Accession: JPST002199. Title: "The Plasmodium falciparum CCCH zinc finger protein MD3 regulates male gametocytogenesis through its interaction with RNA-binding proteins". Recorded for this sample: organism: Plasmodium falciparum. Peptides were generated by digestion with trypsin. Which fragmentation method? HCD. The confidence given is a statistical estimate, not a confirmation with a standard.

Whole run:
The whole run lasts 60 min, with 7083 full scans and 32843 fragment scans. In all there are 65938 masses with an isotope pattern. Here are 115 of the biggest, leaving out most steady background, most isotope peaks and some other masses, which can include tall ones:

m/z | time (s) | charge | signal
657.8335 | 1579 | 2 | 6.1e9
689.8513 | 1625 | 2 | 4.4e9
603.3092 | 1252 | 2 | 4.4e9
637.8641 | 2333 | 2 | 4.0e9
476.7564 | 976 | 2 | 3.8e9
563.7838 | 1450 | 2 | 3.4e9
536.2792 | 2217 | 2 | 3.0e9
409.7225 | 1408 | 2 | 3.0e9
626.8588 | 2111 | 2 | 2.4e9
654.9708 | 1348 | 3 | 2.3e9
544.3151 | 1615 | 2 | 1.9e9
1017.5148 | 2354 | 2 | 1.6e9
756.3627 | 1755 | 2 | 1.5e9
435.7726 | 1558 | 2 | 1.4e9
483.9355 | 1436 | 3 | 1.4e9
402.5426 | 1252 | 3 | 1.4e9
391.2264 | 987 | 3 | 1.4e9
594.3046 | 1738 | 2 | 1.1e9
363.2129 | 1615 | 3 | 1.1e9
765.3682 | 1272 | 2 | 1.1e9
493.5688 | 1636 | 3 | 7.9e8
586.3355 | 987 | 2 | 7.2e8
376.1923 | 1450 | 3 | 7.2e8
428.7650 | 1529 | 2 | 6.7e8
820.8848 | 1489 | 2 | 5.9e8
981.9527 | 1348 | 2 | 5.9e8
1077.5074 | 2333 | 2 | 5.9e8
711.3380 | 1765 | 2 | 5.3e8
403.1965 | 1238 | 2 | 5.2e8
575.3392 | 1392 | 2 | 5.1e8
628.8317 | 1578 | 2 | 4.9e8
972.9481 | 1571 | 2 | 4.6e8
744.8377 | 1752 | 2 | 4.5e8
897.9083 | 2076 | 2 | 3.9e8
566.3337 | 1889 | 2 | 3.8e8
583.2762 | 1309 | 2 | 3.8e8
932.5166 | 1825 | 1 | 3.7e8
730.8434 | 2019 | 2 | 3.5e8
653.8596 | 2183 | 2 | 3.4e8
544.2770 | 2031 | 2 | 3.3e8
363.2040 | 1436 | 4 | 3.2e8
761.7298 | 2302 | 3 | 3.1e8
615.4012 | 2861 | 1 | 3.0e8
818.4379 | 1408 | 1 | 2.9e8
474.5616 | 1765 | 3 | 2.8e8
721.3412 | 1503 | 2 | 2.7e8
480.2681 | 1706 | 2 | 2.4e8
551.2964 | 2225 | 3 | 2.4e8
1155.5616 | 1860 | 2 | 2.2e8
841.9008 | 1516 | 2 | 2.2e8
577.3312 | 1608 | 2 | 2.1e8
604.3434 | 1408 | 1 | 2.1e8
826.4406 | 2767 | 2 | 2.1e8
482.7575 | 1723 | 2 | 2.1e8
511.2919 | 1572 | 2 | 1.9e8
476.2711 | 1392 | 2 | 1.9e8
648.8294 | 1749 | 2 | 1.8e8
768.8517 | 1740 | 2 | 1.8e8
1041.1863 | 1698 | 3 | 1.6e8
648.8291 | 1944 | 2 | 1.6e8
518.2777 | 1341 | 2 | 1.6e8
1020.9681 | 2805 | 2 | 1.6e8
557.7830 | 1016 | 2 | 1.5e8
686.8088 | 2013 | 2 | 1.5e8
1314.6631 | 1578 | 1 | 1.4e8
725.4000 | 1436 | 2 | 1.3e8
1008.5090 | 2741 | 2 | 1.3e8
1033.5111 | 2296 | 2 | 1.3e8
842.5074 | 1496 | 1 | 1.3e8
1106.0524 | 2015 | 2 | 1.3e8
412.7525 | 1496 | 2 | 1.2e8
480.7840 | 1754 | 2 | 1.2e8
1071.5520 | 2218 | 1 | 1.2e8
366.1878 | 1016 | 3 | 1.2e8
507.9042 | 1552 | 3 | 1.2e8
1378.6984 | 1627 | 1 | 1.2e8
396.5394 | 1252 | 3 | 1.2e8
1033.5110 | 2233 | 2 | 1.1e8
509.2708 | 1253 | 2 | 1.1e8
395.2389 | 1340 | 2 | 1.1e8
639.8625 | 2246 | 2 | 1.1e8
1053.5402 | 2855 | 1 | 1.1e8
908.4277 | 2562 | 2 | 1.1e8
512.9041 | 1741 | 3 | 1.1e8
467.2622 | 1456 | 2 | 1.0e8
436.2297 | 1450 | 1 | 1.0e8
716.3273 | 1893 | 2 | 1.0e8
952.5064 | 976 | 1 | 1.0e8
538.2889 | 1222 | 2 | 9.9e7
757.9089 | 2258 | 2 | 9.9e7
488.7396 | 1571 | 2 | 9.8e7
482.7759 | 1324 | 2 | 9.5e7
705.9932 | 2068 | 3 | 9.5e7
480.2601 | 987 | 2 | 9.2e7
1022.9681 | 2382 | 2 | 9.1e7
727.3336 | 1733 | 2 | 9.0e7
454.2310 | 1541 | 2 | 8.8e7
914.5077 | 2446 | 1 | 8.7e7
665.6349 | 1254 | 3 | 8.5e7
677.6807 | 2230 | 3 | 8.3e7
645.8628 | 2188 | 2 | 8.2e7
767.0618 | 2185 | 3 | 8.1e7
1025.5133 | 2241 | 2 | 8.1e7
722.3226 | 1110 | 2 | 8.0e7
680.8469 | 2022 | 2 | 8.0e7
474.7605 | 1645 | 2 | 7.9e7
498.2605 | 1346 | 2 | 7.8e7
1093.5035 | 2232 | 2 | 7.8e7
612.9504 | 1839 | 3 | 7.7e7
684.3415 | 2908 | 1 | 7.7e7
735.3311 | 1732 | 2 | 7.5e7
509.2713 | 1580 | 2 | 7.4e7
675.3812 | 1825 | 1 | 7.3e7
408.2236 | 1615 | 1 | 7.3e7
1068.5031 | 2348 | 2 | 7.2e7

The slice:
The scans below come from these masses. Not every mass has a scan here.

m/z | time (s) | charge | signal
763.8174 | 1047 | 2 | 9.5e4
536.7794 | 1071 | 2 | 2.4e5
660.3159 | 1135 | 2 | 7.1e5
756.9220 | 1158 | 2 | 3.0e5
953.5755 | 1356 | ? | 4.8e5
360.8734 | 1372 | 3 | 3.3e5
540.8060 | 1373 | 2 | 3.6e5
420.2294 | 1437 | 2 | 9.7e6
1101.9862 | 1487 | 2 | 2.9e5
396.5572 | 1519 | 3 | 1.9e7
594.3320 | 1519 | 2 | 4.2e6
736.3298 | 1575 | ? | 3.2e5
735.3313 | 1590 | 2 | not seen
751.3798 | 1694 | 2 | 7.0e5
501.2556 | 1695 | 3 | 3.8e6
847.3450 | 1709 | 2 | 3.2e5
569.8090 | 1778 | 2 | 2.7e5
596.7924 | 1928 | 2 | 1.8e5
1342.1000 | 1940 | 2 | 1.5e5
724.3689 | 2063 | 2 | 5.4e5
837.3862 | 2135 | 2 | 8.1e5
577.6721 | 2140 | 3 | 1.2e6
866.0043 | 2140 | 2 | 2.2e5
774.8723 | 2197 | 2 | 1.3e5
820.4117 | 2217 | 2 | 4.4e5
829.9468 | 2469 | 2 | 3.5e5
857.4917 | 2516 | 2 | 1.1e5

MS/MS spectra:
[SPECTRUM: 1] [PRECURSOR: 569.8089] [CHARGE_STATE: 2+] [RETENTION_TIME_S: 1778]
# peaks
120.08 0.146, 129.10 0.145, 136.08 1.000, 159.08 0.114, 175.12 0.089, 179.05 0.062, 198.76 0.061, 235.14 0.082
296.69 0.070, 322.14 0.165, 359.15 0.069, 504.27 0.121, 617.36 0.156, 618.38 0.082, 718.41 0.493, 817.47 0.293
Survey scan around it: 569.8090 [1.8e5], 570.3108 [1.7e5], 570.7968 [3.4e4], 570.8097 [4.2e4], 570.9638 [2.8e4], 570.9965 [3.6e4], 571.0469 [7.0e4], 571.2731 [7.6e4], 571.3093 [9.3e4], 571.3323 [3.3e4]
Candidates, best first:
- TGYVTIEISR (prob. 99%)
Annotation: 136.08 is imm. Y; 718.41 is y6; 817.47 is y7; 322.14 is b3; 617.36 is y5; 504.27 is y4; 159.08 is b2; 175.12 is y1

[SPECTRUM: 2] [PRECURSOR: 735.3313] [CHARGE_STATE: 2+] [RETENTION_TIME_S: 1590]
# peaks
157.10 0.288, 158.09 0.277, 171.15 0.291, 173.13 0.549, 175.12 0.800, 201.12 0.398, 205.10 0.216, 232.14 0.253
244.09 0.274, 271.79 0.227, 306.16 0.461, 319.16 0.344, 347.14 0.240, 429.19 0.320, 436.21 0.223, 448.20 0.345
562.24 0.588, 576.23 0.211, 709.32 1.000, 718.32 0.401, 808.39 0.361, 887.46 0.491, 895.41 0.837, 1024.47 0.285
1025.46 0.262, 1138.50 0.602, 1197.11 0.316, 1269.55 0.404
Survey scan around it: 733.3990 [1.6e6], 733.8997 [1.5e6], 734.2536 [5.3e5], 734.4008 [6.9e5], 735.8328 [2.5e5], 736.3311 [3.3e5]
Candidates, best first:
- VTMNESVFNEGDK (prob. 99%)
Annotation: 709.32 is y6; 895.41 is y8; 1138.50 is y10; 562.24 is y5; 173.13 is a2; 1269.55 is y11; 201.12 is b2; 808.39 is y7; 448.20 is y4; 319.16 is y3; 1024.47 is y9; 244.09 is internal NE; 347.14 is internal TMN

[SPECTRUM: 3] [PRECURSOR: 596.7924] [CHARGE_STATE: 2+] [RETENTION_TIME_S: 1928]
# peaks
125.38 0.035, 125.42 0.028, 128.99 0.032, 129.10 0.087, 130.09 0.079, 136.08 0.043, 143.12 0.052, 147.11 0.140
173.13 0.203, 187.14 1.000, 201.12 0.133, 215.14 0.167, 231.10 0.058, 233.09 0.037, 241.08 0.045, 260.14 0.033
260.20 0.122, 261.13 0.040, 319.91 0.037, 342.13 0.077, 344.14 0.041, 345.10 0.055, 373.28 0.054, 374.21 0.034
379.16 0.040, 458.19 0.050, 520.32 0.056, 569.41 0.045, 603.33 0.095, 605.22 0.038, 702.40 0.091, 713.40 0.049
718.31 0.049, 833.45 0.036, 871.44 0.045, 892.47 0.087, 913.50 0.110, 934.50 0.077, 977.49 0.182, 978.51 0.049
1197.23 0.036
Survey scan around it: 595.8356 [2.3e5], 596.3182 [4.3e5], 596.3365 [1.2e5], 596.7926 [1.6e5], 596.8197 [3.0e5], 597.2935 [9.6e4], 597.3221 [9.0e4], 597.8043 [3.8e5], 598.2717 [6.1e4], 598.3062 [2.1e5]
Candidates, best first:
- EETMVDDIIK (prob. 99%)
Annotation: 147.11 is y1; 260.20 is y2; 603.33 is y5; 702.40 is y6; 129.10 is y1-H2O; 130.09 is y1-NH3; 342.13 is b3-H2O; 934.50 is y8; 231.10 is a2; 373.28 is y3; 241.08 is b2-H2O; 344.14 is internal DDI; 833.45 is y7

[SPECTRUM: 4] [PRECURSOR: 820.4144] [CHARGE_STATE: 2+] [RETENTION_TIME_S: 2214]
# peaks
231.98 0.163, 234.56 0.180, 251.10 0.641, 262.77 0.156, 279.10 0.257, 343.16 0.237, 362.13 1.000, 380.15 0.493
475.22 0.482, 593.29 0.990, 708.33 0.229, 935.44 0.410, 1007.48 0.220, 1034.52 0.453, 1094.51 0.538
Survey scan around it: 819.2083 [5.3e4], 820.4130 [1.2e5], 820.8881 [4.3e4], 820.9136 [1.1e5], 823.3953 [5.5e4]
Candidates, best first:
- DYTLIVVQDPYADK (prob. 90%)
Annotation: 362.13 is b3-H2O; 593.29 is y5; 251.10 is a2; 380.15 is b3; 475.22 is b4-H2O; 1034.52 is y9; 935.44 is y8; 279.10 is b2; 343.16 is internal VQD; 708.33 is y6

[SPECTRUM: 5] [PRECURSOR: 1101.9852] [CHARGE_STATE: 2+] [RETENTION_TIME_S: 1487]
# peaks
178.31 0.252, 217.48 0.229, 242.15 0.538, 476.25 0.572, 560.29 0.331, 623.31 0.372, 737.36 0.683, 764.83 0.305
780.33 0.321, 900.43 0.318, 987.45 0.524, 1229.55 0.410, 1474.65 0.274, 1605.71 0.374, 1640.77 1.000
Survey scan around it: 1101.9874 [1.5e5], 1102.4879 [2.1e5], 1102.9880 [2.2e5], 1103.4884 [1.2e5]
Candidates, best first:
- IQNNQMNMNQSYNFSQNK (prob. 99%)
Annotation: 737.36 is y6; 476.25 is y4; 242.15 is b2; 987.45 is y8; 1229.55 is y10; 1605.71 is y13; 623.31 is y5; 900.43 is y7; 1474.65 is y12

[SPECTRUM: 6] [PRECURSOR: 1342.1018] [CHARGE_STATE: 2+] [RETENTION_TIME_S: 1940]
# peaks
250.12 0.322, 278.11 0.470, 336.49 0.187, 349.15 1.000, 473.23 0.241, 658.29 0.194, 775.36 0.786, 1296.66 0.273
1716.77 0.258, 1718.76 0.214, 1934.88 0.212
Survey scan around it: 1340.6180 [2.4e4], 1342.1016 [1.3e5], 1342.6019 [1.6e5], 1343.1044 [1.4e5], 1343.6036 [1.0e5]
Candidates, best first:
- NYALEASSMGLSNNDNNISSQYYK (prob. 90%)
Annotation: 349.15 is b3; 775.36 is y6; 278.11 is b2; 250.12 is a2; 1716.77 is y15; 473.23 is y3; 1934.88 is y17

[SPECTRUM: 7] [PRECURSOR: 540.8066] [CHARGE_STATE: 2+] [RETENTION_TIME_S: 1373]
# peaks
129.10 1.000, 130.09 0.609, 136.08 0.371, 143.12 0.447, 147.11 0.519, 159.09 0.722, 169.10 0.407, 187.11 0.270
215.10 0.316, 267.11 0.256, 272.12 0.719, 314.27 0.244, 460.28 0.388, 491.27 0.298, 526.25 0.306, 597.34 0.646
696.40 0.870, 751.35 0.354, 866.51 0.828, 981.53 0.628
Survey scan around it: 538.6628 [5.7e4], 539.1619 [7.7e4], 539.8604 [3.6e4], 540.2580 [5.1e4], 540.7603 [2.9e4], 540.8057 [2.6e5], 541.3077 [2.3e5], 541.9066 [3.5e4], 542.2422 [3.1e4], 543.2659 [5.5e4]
Candidates, best first:
- VDGIVHEALK (prob. 99%)
Annotation: 129.10 is y1-H2O; 696.40 is y6; 866.51 is y8; 272.12 is b3; 597.34 is y5; 981.53 is y9; 130.09 is y1-NH3; 147.11 is y1; 460.28 is y4; 215.10 is b2; 491.27 is y9++; 187.11 is a2

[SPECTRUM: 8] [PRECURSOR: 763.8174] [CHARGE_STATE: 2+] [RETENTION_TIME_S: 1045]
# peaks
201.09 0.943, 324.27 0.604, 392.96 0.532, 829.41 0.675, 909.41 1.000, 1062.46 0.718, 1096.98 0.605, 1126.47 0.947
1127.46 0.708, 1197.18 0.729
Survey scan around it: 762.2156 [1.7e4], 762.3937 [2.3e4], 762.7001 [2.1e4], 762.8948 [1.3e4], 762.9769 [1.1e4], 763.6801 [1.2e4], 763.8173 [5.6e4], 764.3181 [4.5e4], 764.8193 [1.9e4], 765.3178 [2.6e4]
Candidates, best first:
- EAAEGC[+57.0215]STGM[+15.9949]C[+57.0215]PLK (prob. 60%)
- none of these (prob. 40%)
Annotation: 909.41 is y8; 1126.47 is y10; 201.09 is b2

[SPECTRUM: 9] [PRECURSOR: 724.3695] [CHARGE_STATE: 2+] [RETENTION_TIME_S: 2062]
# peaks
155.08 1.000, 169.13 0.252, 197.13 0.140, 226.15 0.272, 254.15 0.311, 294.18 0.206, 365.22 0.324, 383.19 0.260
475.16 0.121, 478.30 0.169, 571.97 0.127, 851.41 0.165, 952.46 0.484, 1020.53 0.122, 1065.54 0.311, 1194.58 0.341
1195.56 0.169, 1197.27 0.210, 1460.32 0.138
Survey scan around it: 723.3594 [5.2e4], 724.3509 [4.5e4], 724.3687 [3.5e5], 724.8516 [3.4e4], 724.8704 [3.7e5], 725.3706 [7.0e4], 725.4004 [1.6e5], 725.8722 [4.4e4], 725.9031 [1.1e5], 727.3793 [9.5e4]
Candidates, best first:
- GPVELTEEDIAFK (prob. 99%)
Annotation: 155.08 is b2; 952.46 is y8; 1194.58 is y10; 365.22 is y3; 254.15 is b3; 1065.54 is y9; 226.15 is a3; 383.19 is b4; 169.13 is internal PV-CO; 294.18 is y2; 478.30 is y4; 851.41 is y7; 197.13 is internal PV

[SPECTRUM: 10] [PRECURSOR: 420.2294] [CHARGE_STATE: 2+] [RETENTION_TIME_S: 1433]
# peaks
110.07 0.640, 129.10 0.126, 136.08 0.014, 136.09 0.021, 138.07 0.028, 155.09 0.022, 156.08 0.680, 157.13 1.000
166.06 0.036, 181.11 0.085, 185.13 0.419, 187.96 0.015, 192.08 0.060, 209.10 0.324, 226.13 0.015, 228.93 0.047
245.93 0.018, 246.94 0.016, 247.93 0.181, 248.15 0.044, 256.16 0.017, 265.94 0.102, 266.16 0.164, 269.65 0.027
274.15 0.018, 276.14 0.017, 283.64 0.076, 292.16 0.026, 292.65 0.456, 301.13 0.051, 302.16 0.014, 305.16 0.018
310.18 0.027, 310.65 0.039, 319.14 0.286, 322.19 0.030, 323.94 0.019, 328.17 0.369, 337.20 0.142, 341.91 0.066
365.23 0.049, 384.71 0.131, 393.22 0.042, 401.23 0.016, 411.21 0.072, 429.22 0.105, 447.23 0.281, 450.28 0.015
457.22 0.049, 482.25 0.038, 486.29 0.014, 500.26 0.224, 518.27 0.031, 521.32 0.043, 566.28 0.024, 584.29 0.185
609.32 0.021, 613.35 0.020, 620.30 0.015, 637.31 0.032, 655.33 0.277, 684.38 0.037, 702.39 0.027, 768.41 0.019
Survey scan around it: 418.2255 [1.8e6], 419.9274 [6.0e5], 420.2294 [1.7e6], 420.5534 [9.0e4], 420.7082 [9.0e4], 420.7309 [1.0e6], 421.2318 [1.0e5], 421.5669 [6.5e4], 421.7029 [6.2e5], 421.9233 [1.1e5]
Candidates, best first:
- ALAHKYH (prob. 99%)
Annotation: 157.13 is a2; 156.08 is y1; 110.07 is imm. H; 292.65 is y4++; 185.13 is b2; 328.17 is y5++; 209.10 is internal AH; 319.14 is y2; 447.23 is y3; 655.33 is y5; 500.26 is internal AHKY; 584.29 is y4; 266.16 is internal HK; 337.20 is internal AHK; 384.71 is y6++; 429.22 is y3-H2O; 181.11 is internal AH-CO; 301.13 is y2-H2O; 365.23 is a4; 521.32 is b5; 393.22 is b4; 684.38 is b6; 322.19 is internal LAH; 138.07 is y1-H2O; 292.16 is internal KY; 566.28 is y4-H2O; 768.41 is y6; 256.16 is b3; 450.28 is internal LAHK; 136.08 is imm. Y

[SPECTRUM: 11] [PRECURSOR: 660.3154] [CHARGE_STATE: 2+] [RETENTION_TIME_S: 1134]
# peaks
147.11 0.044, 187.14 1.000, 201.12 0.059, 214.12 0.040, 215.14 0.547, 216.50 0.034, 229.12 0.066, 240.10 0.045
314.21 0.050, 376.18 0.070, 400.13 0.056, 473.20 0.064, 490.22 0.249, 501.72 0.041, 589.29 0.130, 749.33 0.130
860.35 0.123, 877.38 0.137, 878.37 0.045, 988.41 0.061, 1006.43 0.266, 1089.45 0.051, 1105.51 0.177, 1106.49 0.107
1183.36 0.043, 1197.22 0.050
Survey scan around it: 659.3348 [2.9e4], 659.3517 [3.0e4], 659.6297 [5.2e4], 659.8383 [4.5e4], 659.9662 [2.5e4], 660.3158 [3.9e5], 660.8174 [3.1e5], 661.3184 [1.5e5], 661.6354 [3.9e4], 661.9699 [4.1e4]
Candidates, best first:
- TLVEQC[+57.0215]VNNDK (prob. 99%)
Annotation: 187.14 is a2; 215.14 is b2; 1006.43 is y8; 490.22 is y4; 877.38 is y7; 589.29 is y5; 749.33 is y6; 860.35 is y7-NH3; 376.18 is y3; 229.12 is internal VE; 473.20 is y4-NH3; 988.41 is y8-H2O; 201.12 is internal VE-CO; 314.21 is b3; 147.11 is y1; 214.12 is internal VN

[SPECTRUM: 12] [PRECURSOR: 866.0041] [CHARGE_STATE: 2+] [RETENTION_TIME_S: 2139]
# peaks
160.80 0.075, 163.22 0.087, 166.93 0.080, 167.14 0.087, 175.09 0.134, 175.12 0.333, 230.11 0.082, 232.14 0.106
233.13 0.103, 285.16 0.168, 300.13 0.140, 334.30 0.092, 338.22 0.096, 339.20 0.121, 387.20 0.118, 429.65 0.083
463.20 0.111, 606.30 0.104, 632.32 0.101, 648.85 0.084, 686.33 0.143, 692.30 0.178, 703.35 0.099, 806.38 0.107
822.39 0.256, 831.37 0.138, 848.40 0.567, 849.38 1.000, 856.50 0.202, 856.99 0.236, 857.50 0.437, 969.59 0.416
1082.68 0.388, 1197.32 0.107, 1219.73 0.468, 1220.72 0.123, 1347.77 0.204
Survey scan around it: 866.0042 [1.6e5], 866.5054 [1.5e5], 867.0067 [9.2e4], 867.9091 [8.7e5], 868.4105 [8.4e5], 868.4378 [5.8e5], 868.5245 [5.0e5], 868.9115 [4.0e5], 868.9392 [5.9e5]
Candidates, best first:
- QGVVQHLLVNNLAIGR (prob. 99%)
Annotation: 1219.73 is y11; 857.50 is p-NH3++; 969.59 is y9; 1082.68 is y10; 175.12 is y1; 856.99 is p-H2O++; 1347.77 is y12; 856.50 is y8; 285.16 is b3; 232.14 is y2; 632.32 is b6-NH3

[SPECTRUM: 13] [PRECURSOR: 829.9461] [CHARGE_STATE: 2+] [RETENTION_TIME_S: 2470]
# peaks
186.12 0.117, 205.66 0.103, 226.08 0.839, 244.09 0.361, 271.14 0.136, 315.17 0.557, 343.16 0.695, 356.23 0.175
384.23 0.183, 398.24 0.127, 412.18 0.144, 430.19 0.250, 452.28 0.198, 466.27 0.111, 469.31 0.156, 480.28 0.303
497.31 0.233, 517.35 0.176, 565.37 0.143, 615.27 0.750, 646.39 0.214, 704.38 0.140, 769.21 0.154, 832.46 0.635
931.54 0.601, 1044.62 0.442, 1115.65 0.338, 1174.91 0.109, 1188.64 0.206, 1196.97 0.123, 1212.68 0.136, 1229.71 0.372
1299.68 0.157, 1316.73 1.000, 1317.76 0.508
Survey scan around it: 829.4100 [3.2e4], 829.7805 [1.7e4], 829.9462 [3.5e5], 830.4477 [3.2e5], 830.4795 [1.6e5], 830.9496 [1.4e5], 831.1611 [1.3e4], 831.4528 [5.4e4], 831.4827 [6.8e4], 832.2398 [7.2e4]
Candidates, best first:
- [+42.0106]-SNVSNALVWELTRK (prob. 99%)
Annotation: 1316.73 is y11; 226.08 is b2-H2O; 615.27 is b6; 343.16 is b3; 832.46 is y6; 931.54 is y7; 315.17 is a3; 1044.62 is y8; 1229.71 is y10; 244.09 is b2; 1115.65 is y9; 430.19 is b4; 646.39 is y5; 517.35 is y4; 412.18 is b4-H2O; 1212.68 is y10-NH3; 398.24 is internal NALV; 466.27 is y7++

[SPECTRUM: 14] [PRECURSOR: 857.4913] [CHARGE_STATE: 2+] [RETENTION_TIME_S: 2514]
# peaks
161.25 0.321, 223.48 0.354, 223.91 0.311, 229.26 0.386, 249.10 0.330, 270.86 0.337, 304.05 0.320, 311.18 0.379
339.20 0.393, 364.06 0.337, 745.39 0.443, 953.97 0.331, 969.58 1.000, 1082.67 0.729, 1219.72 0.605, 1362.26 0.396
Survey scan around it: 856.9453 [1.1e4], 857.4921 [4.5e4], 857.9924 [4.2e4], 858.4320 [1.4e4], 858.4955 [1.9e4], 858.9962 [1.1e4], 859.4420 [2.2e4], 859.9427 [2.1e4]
Against scan 12, the neutral mass is about 17.03 Da lighter. Shared peaks include scan 12's y9, y10 and y11.
Candidates, best first:
- [-17.0265]-QGVVQHLLVNNLAIGR (prob. 60%)
- none of these (prob. 40%)
Annotation: 969.58 is y9; 1082.67 is y10; 1219.72 is y11; 745.39 is b7

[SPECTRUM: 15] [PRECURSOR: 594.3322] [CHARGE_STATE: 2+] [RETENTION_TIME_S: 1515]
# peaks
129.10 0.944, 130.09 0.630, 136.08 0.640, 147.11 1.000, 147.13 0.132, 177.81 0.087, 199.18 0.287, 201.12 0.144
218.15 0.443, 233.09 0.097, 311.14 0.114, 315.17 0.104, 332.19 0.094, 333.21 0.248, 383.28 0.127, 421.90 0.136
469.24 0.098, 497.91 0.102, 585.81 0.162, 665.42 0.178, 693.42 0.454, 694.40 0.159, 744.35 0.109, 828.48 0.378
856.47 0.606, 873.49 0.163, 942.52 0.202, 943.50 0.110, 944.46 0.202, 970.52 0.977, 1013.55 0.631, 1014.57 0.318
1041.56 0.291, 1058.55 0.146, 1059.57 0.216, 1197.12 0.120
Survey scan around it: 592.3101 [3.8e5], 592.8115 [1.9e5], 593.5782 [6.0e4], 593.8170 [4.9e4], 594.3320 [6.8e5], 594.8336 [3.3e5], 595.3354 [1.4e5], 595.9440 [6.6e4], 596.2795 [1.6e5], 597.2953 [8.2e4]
Candidates, best first:
- IIRYFYNAK (prob. 98%)
Annotation: 147.11 is y1; 970.52 is b7; 129.10 is y1-H2O; 136.08 is imm. Y; 130.09 is y1-NH3; 856.47 is b6; 693.42 is b5; 218.15 is y2; 828.48 is a6; 1041.56 is b8; 199.18 is a2; 942.52 is a7; 944.46 is y7-NH3; 665.42 is a5; 585.81 is p-NH3++; 201.12 is y2-NH3; 383.28 is b3; 311.14 is internal YF; 315.17 is y3-NH3; 332.19 is y3

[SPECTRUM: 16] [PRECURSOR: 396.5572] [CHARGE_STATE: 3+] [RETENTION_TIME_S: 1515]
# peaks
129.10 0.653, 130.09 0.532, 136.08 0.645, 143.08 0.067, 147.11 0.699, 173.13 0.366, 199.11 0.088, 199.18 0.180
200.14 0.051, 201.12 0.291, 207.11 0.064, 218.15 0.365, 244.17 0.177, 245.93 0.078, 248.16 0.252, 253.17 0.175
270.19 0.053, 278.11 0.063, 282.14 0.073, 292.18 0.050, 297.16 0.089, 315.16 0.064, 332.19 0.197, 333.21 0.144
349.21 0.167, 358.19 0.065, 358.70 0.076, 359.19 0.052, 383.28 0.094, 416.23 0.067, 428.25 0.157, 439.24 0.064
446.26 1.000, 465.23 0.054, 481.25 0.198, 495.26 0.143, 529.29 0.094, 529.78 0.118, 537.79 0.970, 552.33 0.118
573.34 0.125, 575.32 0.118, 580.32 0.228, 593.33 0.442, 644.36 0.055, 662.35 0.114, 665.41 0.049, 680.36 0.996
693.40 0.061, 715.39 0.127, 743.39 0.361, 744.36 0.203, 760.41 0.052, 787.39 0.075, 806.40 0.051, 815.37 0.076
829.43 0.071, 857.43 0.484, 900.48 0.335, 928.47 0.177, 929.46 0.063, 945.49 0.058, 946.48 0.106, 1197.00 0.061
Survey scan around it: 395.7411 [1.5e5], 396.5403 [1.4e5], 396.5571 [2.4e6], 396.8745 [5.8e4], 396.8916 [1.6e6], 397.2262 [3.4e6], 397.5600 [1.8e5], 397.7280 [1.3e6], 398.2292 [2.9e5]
Same neutral mass as scan 15, at another charge and at about the same time. The peaks in common include scan 15's b3, b5, y1, y2 and y3.
Candidates, best first:
- IIRYFYNAK (prob. 99%)
Annotation: 537.79 is y8++; 147.11 is y1; 129.10 is y1-H2O; 136.08 is imm. Y; 130.09 is y1-NH3; 218.15 is y2; 201.12 is y2-NH3; 580.32 is internal IRYF; 481.25 is y7++; 332.19 is y3; 199.18 is a2; 495.26 is y4; 383.28 is b3; 315.16 is y3-NH3; 693.40 is b5; 200.14 is y2-H2O; 665.41 is a5

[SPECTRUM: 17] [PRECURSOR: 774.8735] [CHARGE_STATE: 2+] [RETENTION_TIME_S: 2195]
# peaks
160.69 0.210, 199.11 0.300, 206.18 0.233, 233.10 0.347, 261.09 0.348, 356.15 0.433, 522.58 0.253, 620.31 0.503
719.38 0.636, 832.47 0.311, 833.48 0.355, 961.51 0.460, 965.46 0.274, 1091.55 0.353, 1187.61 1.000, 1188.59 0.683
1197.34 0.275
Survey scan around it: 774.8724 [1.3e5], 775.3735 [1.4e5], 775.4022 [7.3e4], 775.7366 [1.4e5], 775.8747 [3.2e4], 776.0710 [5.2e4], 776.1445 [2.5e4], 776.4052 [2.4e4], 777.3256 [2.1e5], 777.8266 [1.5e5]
Candidates, best first:
- EMTPEEIVNSRPF (prob. 99%)
Annotation: 1187.61 is y10; 719.38 is y6; 620.31 is y5; 961.51 is y8; 356.15 is internal PEE; 261.09 is b2; 233.10 is a2; 832.47 is y7; 199.11 is internal TP

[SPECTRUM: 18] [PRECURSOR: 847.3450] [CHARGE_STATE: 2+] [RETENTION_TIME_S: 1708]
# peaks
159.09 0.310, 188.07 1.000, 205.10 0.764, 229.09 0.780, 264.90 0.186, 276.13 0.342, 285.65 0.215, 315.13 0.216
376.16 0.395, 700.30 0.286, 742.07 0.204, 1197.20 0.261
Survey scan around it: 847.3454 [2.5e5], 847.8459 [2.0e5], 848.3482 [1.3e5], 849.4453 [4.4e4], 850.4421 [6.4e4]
Candidates, best first:
- NNFQNVDDNNNEAW (prob. 90%)
Annotation: 229.09 is b2; 205.10 is y1; 376.16 is b3; 276.13 is y2; 159.09 is imm. W; 700.30 is b6-NH3; 315.13 is internal NEA

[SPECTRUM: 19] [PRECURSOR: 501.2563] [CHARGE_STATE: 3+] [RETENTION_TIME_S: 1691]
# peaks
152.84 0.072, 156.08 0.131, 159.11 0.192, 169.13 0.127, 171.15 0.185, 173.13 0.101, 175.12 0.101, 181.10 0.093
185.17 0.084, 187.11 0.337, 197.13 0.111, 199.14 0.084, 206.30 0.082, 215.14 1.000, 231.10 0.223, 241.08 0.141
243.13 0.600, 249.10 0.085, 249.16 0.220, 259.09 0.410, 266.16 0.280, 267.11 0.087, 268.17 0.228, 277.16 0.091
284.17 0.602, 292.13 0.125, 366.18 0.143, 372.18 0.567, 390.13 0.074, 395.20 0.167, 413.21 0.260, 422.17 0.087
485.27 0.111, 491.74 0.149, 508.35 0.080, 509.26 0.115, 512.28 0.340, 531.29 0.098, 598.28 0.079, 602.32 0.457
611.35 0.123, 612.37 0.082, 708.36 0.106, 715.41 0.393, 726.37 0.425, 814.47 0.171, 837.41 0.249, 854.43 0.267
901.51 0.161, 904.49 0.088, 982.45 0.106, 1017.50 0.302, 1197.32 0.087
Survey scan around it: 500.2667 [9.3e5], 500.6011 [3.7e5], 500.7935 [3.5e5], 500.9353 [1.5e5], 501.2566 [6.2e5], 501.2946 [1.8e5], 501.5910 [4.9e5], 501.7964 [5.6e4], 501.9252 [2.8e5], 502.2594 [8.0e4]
Candidates, best first:
- IEELYQDVVEHK (prob. 99%)
Annotation: 215.14 is a2; 284.17 is y2; 243.13 is b2; 372.18 is b3; 726.37 is y6; 259.09 is internal EE; 512.28 is y4; 1017.50 is y8; 266.16 is y2-H2O; 854.43 is y7; 413.21 is y3; 837.41 is y7-NH3; 231.10 is internal EE-CO; 249.16 is internal LY-CO; 171.15 is internal VV-CO; 395.20 is y3-H2O; 366.18 is internal VEH; 241.08 is internal EE-H2O; 292.13 is internal YQ; 611.35 is y5; 509.26 is y8++; 485.27 is b4; 708.36 is y6-H2O; 277.16 is internal LY; 267.11 is internal EH; 249.10 is internal EH-H2O; 199.14 is internal VV

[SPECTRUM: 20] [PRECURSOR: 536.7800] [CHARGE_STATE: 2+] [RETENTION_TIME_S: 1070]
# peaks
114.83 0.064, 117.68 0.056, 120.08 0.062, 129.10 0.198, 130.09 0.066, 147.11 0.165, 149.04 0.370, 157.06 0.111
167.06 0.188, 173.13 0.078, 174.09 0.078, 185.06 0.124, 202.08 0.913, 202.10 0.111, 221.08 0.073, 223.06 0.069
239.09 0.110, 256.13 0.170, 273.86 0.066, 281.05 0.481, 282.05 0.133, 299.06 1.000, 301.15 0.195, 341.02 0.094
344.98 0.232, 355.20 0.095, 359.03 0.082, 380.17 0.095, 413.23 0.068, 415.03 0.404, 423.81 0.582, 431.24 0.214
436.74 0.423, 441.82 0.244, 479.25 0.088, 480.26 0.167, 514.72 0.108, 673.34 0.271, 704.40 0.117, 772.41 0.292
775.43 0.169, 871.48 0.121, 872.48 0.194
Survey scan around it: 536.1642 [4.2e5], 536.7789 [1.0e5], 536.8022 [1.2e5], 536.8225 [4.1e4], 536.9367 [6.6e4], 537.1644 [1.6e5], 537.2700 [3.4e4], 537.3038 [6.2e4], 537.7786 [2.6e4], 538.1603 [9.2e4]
Candidates, best first:
- SNVVNQHFK (prob. 99%)
Annotation: 202.08 is b2; 772.41 is y6; 673.34 is y5; 431.24 is y3; 129.10 is y1-H2O; 301.15 is b3; 147.11 is y1; 185.06 is b2-NH3; 871.48 is y7; 380.17 is internal NQH; 174.09 is a2; 413.23 is y3-H2O; 130.09 is y1-NH3; 120.08 is imm. F

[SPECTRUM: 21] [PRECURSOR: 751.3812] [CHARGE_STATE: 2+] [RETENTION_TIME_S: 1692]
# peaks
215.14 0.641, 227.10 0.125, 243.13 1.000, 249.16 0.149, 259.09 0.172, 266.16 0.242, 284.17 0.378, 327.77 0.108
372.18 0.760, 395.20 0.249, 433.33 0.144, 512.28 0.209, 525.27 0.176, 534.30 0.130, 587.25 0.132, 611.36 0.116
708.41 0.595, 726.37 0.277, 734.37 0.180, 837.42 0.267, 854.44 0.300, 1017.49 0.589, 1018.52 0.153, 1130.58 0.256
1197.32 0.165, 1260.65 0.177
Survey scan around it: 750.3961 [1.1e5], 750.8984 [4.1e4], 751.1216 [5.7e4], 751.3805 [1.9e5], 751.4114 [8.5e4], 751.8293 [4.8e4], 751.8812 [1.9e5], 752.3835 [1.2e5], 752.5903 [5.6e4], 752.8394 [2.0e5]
Same neutral mass as scan 19, in a different charge state and at about the same time. Recurring here: scan 19's b2, b3, y2, y4, y5, y6, y7 and y8.
Candidates, best first:
- IEELYQDVVEHK (prob. 99%)
Annotation: 243.13 is b2; 372.18 is b3; 215.14 is a2; 1017.49 is y8; 284.17 is y2; 854.44 is y7; 726.37 is y6; 837.42 is y7-NH3; 1130.58 is y9; 395.20 is y3-H2O; 266.16 is y2-H2O; 512.28 is y4; 259.09 is internal EE; 611.36 is y5

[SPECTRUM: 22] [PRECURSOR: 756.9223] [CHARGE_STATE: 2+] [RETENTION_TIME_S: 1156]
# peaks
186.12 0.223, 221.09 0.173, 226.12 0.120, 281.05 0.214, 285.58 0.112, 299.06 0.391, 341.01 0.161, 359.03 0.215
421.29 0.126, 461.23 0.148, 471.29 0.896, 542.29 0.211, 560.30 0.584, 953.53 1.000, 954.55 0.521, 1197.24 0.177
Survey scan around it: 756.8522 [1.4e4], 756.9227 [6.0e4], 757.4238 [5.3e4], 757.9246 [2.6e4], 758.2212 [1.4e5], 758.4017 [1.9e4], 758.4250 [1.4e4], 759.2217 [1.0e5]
Candidates, best first:
- TSSGKVPVNATPGAVK (prob. 60%)
- none of these (prob. 40%)
Annotation: 953.53 is y10; 471.29 is y5; 560.30 is b6; 186.12 is internal GK; 542.29 is b6-H2O; 461.23 is b5

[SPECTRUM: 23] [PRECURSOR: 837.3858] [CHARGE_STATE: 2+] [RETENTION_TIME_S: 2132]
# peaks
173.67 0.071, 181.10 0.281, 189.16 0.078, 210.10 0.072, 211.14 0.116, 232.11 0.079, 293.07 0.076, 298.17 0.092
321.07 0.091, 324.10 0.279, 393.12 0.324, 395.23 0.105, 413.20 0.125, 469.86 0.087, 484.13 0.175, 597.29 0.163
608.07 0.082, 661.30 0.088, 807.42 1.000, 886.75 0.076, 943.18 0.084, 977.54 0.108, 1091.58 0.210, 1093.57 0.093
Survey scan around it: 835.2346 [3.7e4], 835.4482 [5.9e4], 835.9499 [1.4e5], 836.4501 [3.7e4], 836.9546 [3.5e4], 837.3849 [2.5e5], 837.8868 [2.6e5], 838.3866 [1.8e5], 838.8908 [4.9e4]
Candidates, best first:
- YC[+57.0215]C[+57.0215]VNGIPLSDFTK (prob. 99%)
Annotation: 807.42 is y7; 324.10 is b2; 1091.58 is y10; 484.13 is b3; 597.29 is y5; 413.20 is internal PLSD; 211.14 is internal IP; 977.54 is y9; 395.23 is y3; 321.07 is internal C[+57.0215]C[+57.0215]; 293.07 is internal C[+57.0215]C[+57.0215]-CO

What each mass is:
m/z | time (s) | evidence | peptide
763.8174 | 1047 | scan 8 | EAAEGC[+57.0215]STGM[+15.9949]C[+57.0215]PLK (uncertain)
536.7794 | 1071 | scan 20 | SNVVNQHFK
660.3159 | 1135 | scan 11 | TLVEQC[+57.0215]VNNDK
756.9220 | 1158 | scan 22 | TSSGKVPVNATPGAVK (uncertain)
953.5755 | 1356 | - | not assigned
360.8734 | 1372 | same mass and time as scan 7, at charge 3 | VDGIVHEALK
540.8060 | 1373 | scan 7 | VDGIVHEALK
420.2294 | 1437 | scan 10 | ALAHKYH
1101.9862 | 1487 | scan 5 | IQNNQMNMNQSYNFSQNK
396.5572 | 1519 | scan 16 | IIRYFYNAK
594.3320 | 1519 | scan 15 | IIRYFYNAK
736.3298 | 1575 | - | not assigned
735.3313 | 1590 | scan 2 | VTMNESVFNEGDK
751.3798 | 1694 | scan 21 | IEELYQDVVEHK
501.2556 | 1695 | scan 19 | IEELYQDVVEHK
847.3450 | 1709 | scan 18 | NNFQNVDDNNNEAW
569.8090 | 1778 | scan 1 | TGYVTIEISR
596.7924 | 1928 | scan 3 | EETMVDDIIK
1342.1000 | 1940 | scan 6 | NYALEASSMGLSNNDNNISSQYYK
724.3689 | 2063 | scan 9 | GPVELTEEDIAFK
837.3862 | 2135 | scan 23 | YC[+57.0215]C[+57.0215]VNGIPLSDFTK
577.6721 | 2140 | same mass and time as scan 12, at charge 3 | QGVVQHLLVNNLAIGR
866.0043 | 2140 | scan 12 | QGVVQHLLVNNLAIGR
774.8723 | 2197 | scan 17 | EMTPEEIVNSRPF
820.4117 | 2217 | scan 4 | DYTLIVVQDPYADK
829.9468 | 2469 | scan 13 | [+42.0106]-SNVSNALVWELTRK
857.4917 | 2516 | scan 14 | [-17.0265]-QGVVQHLLVNNLAIGR (uncertain)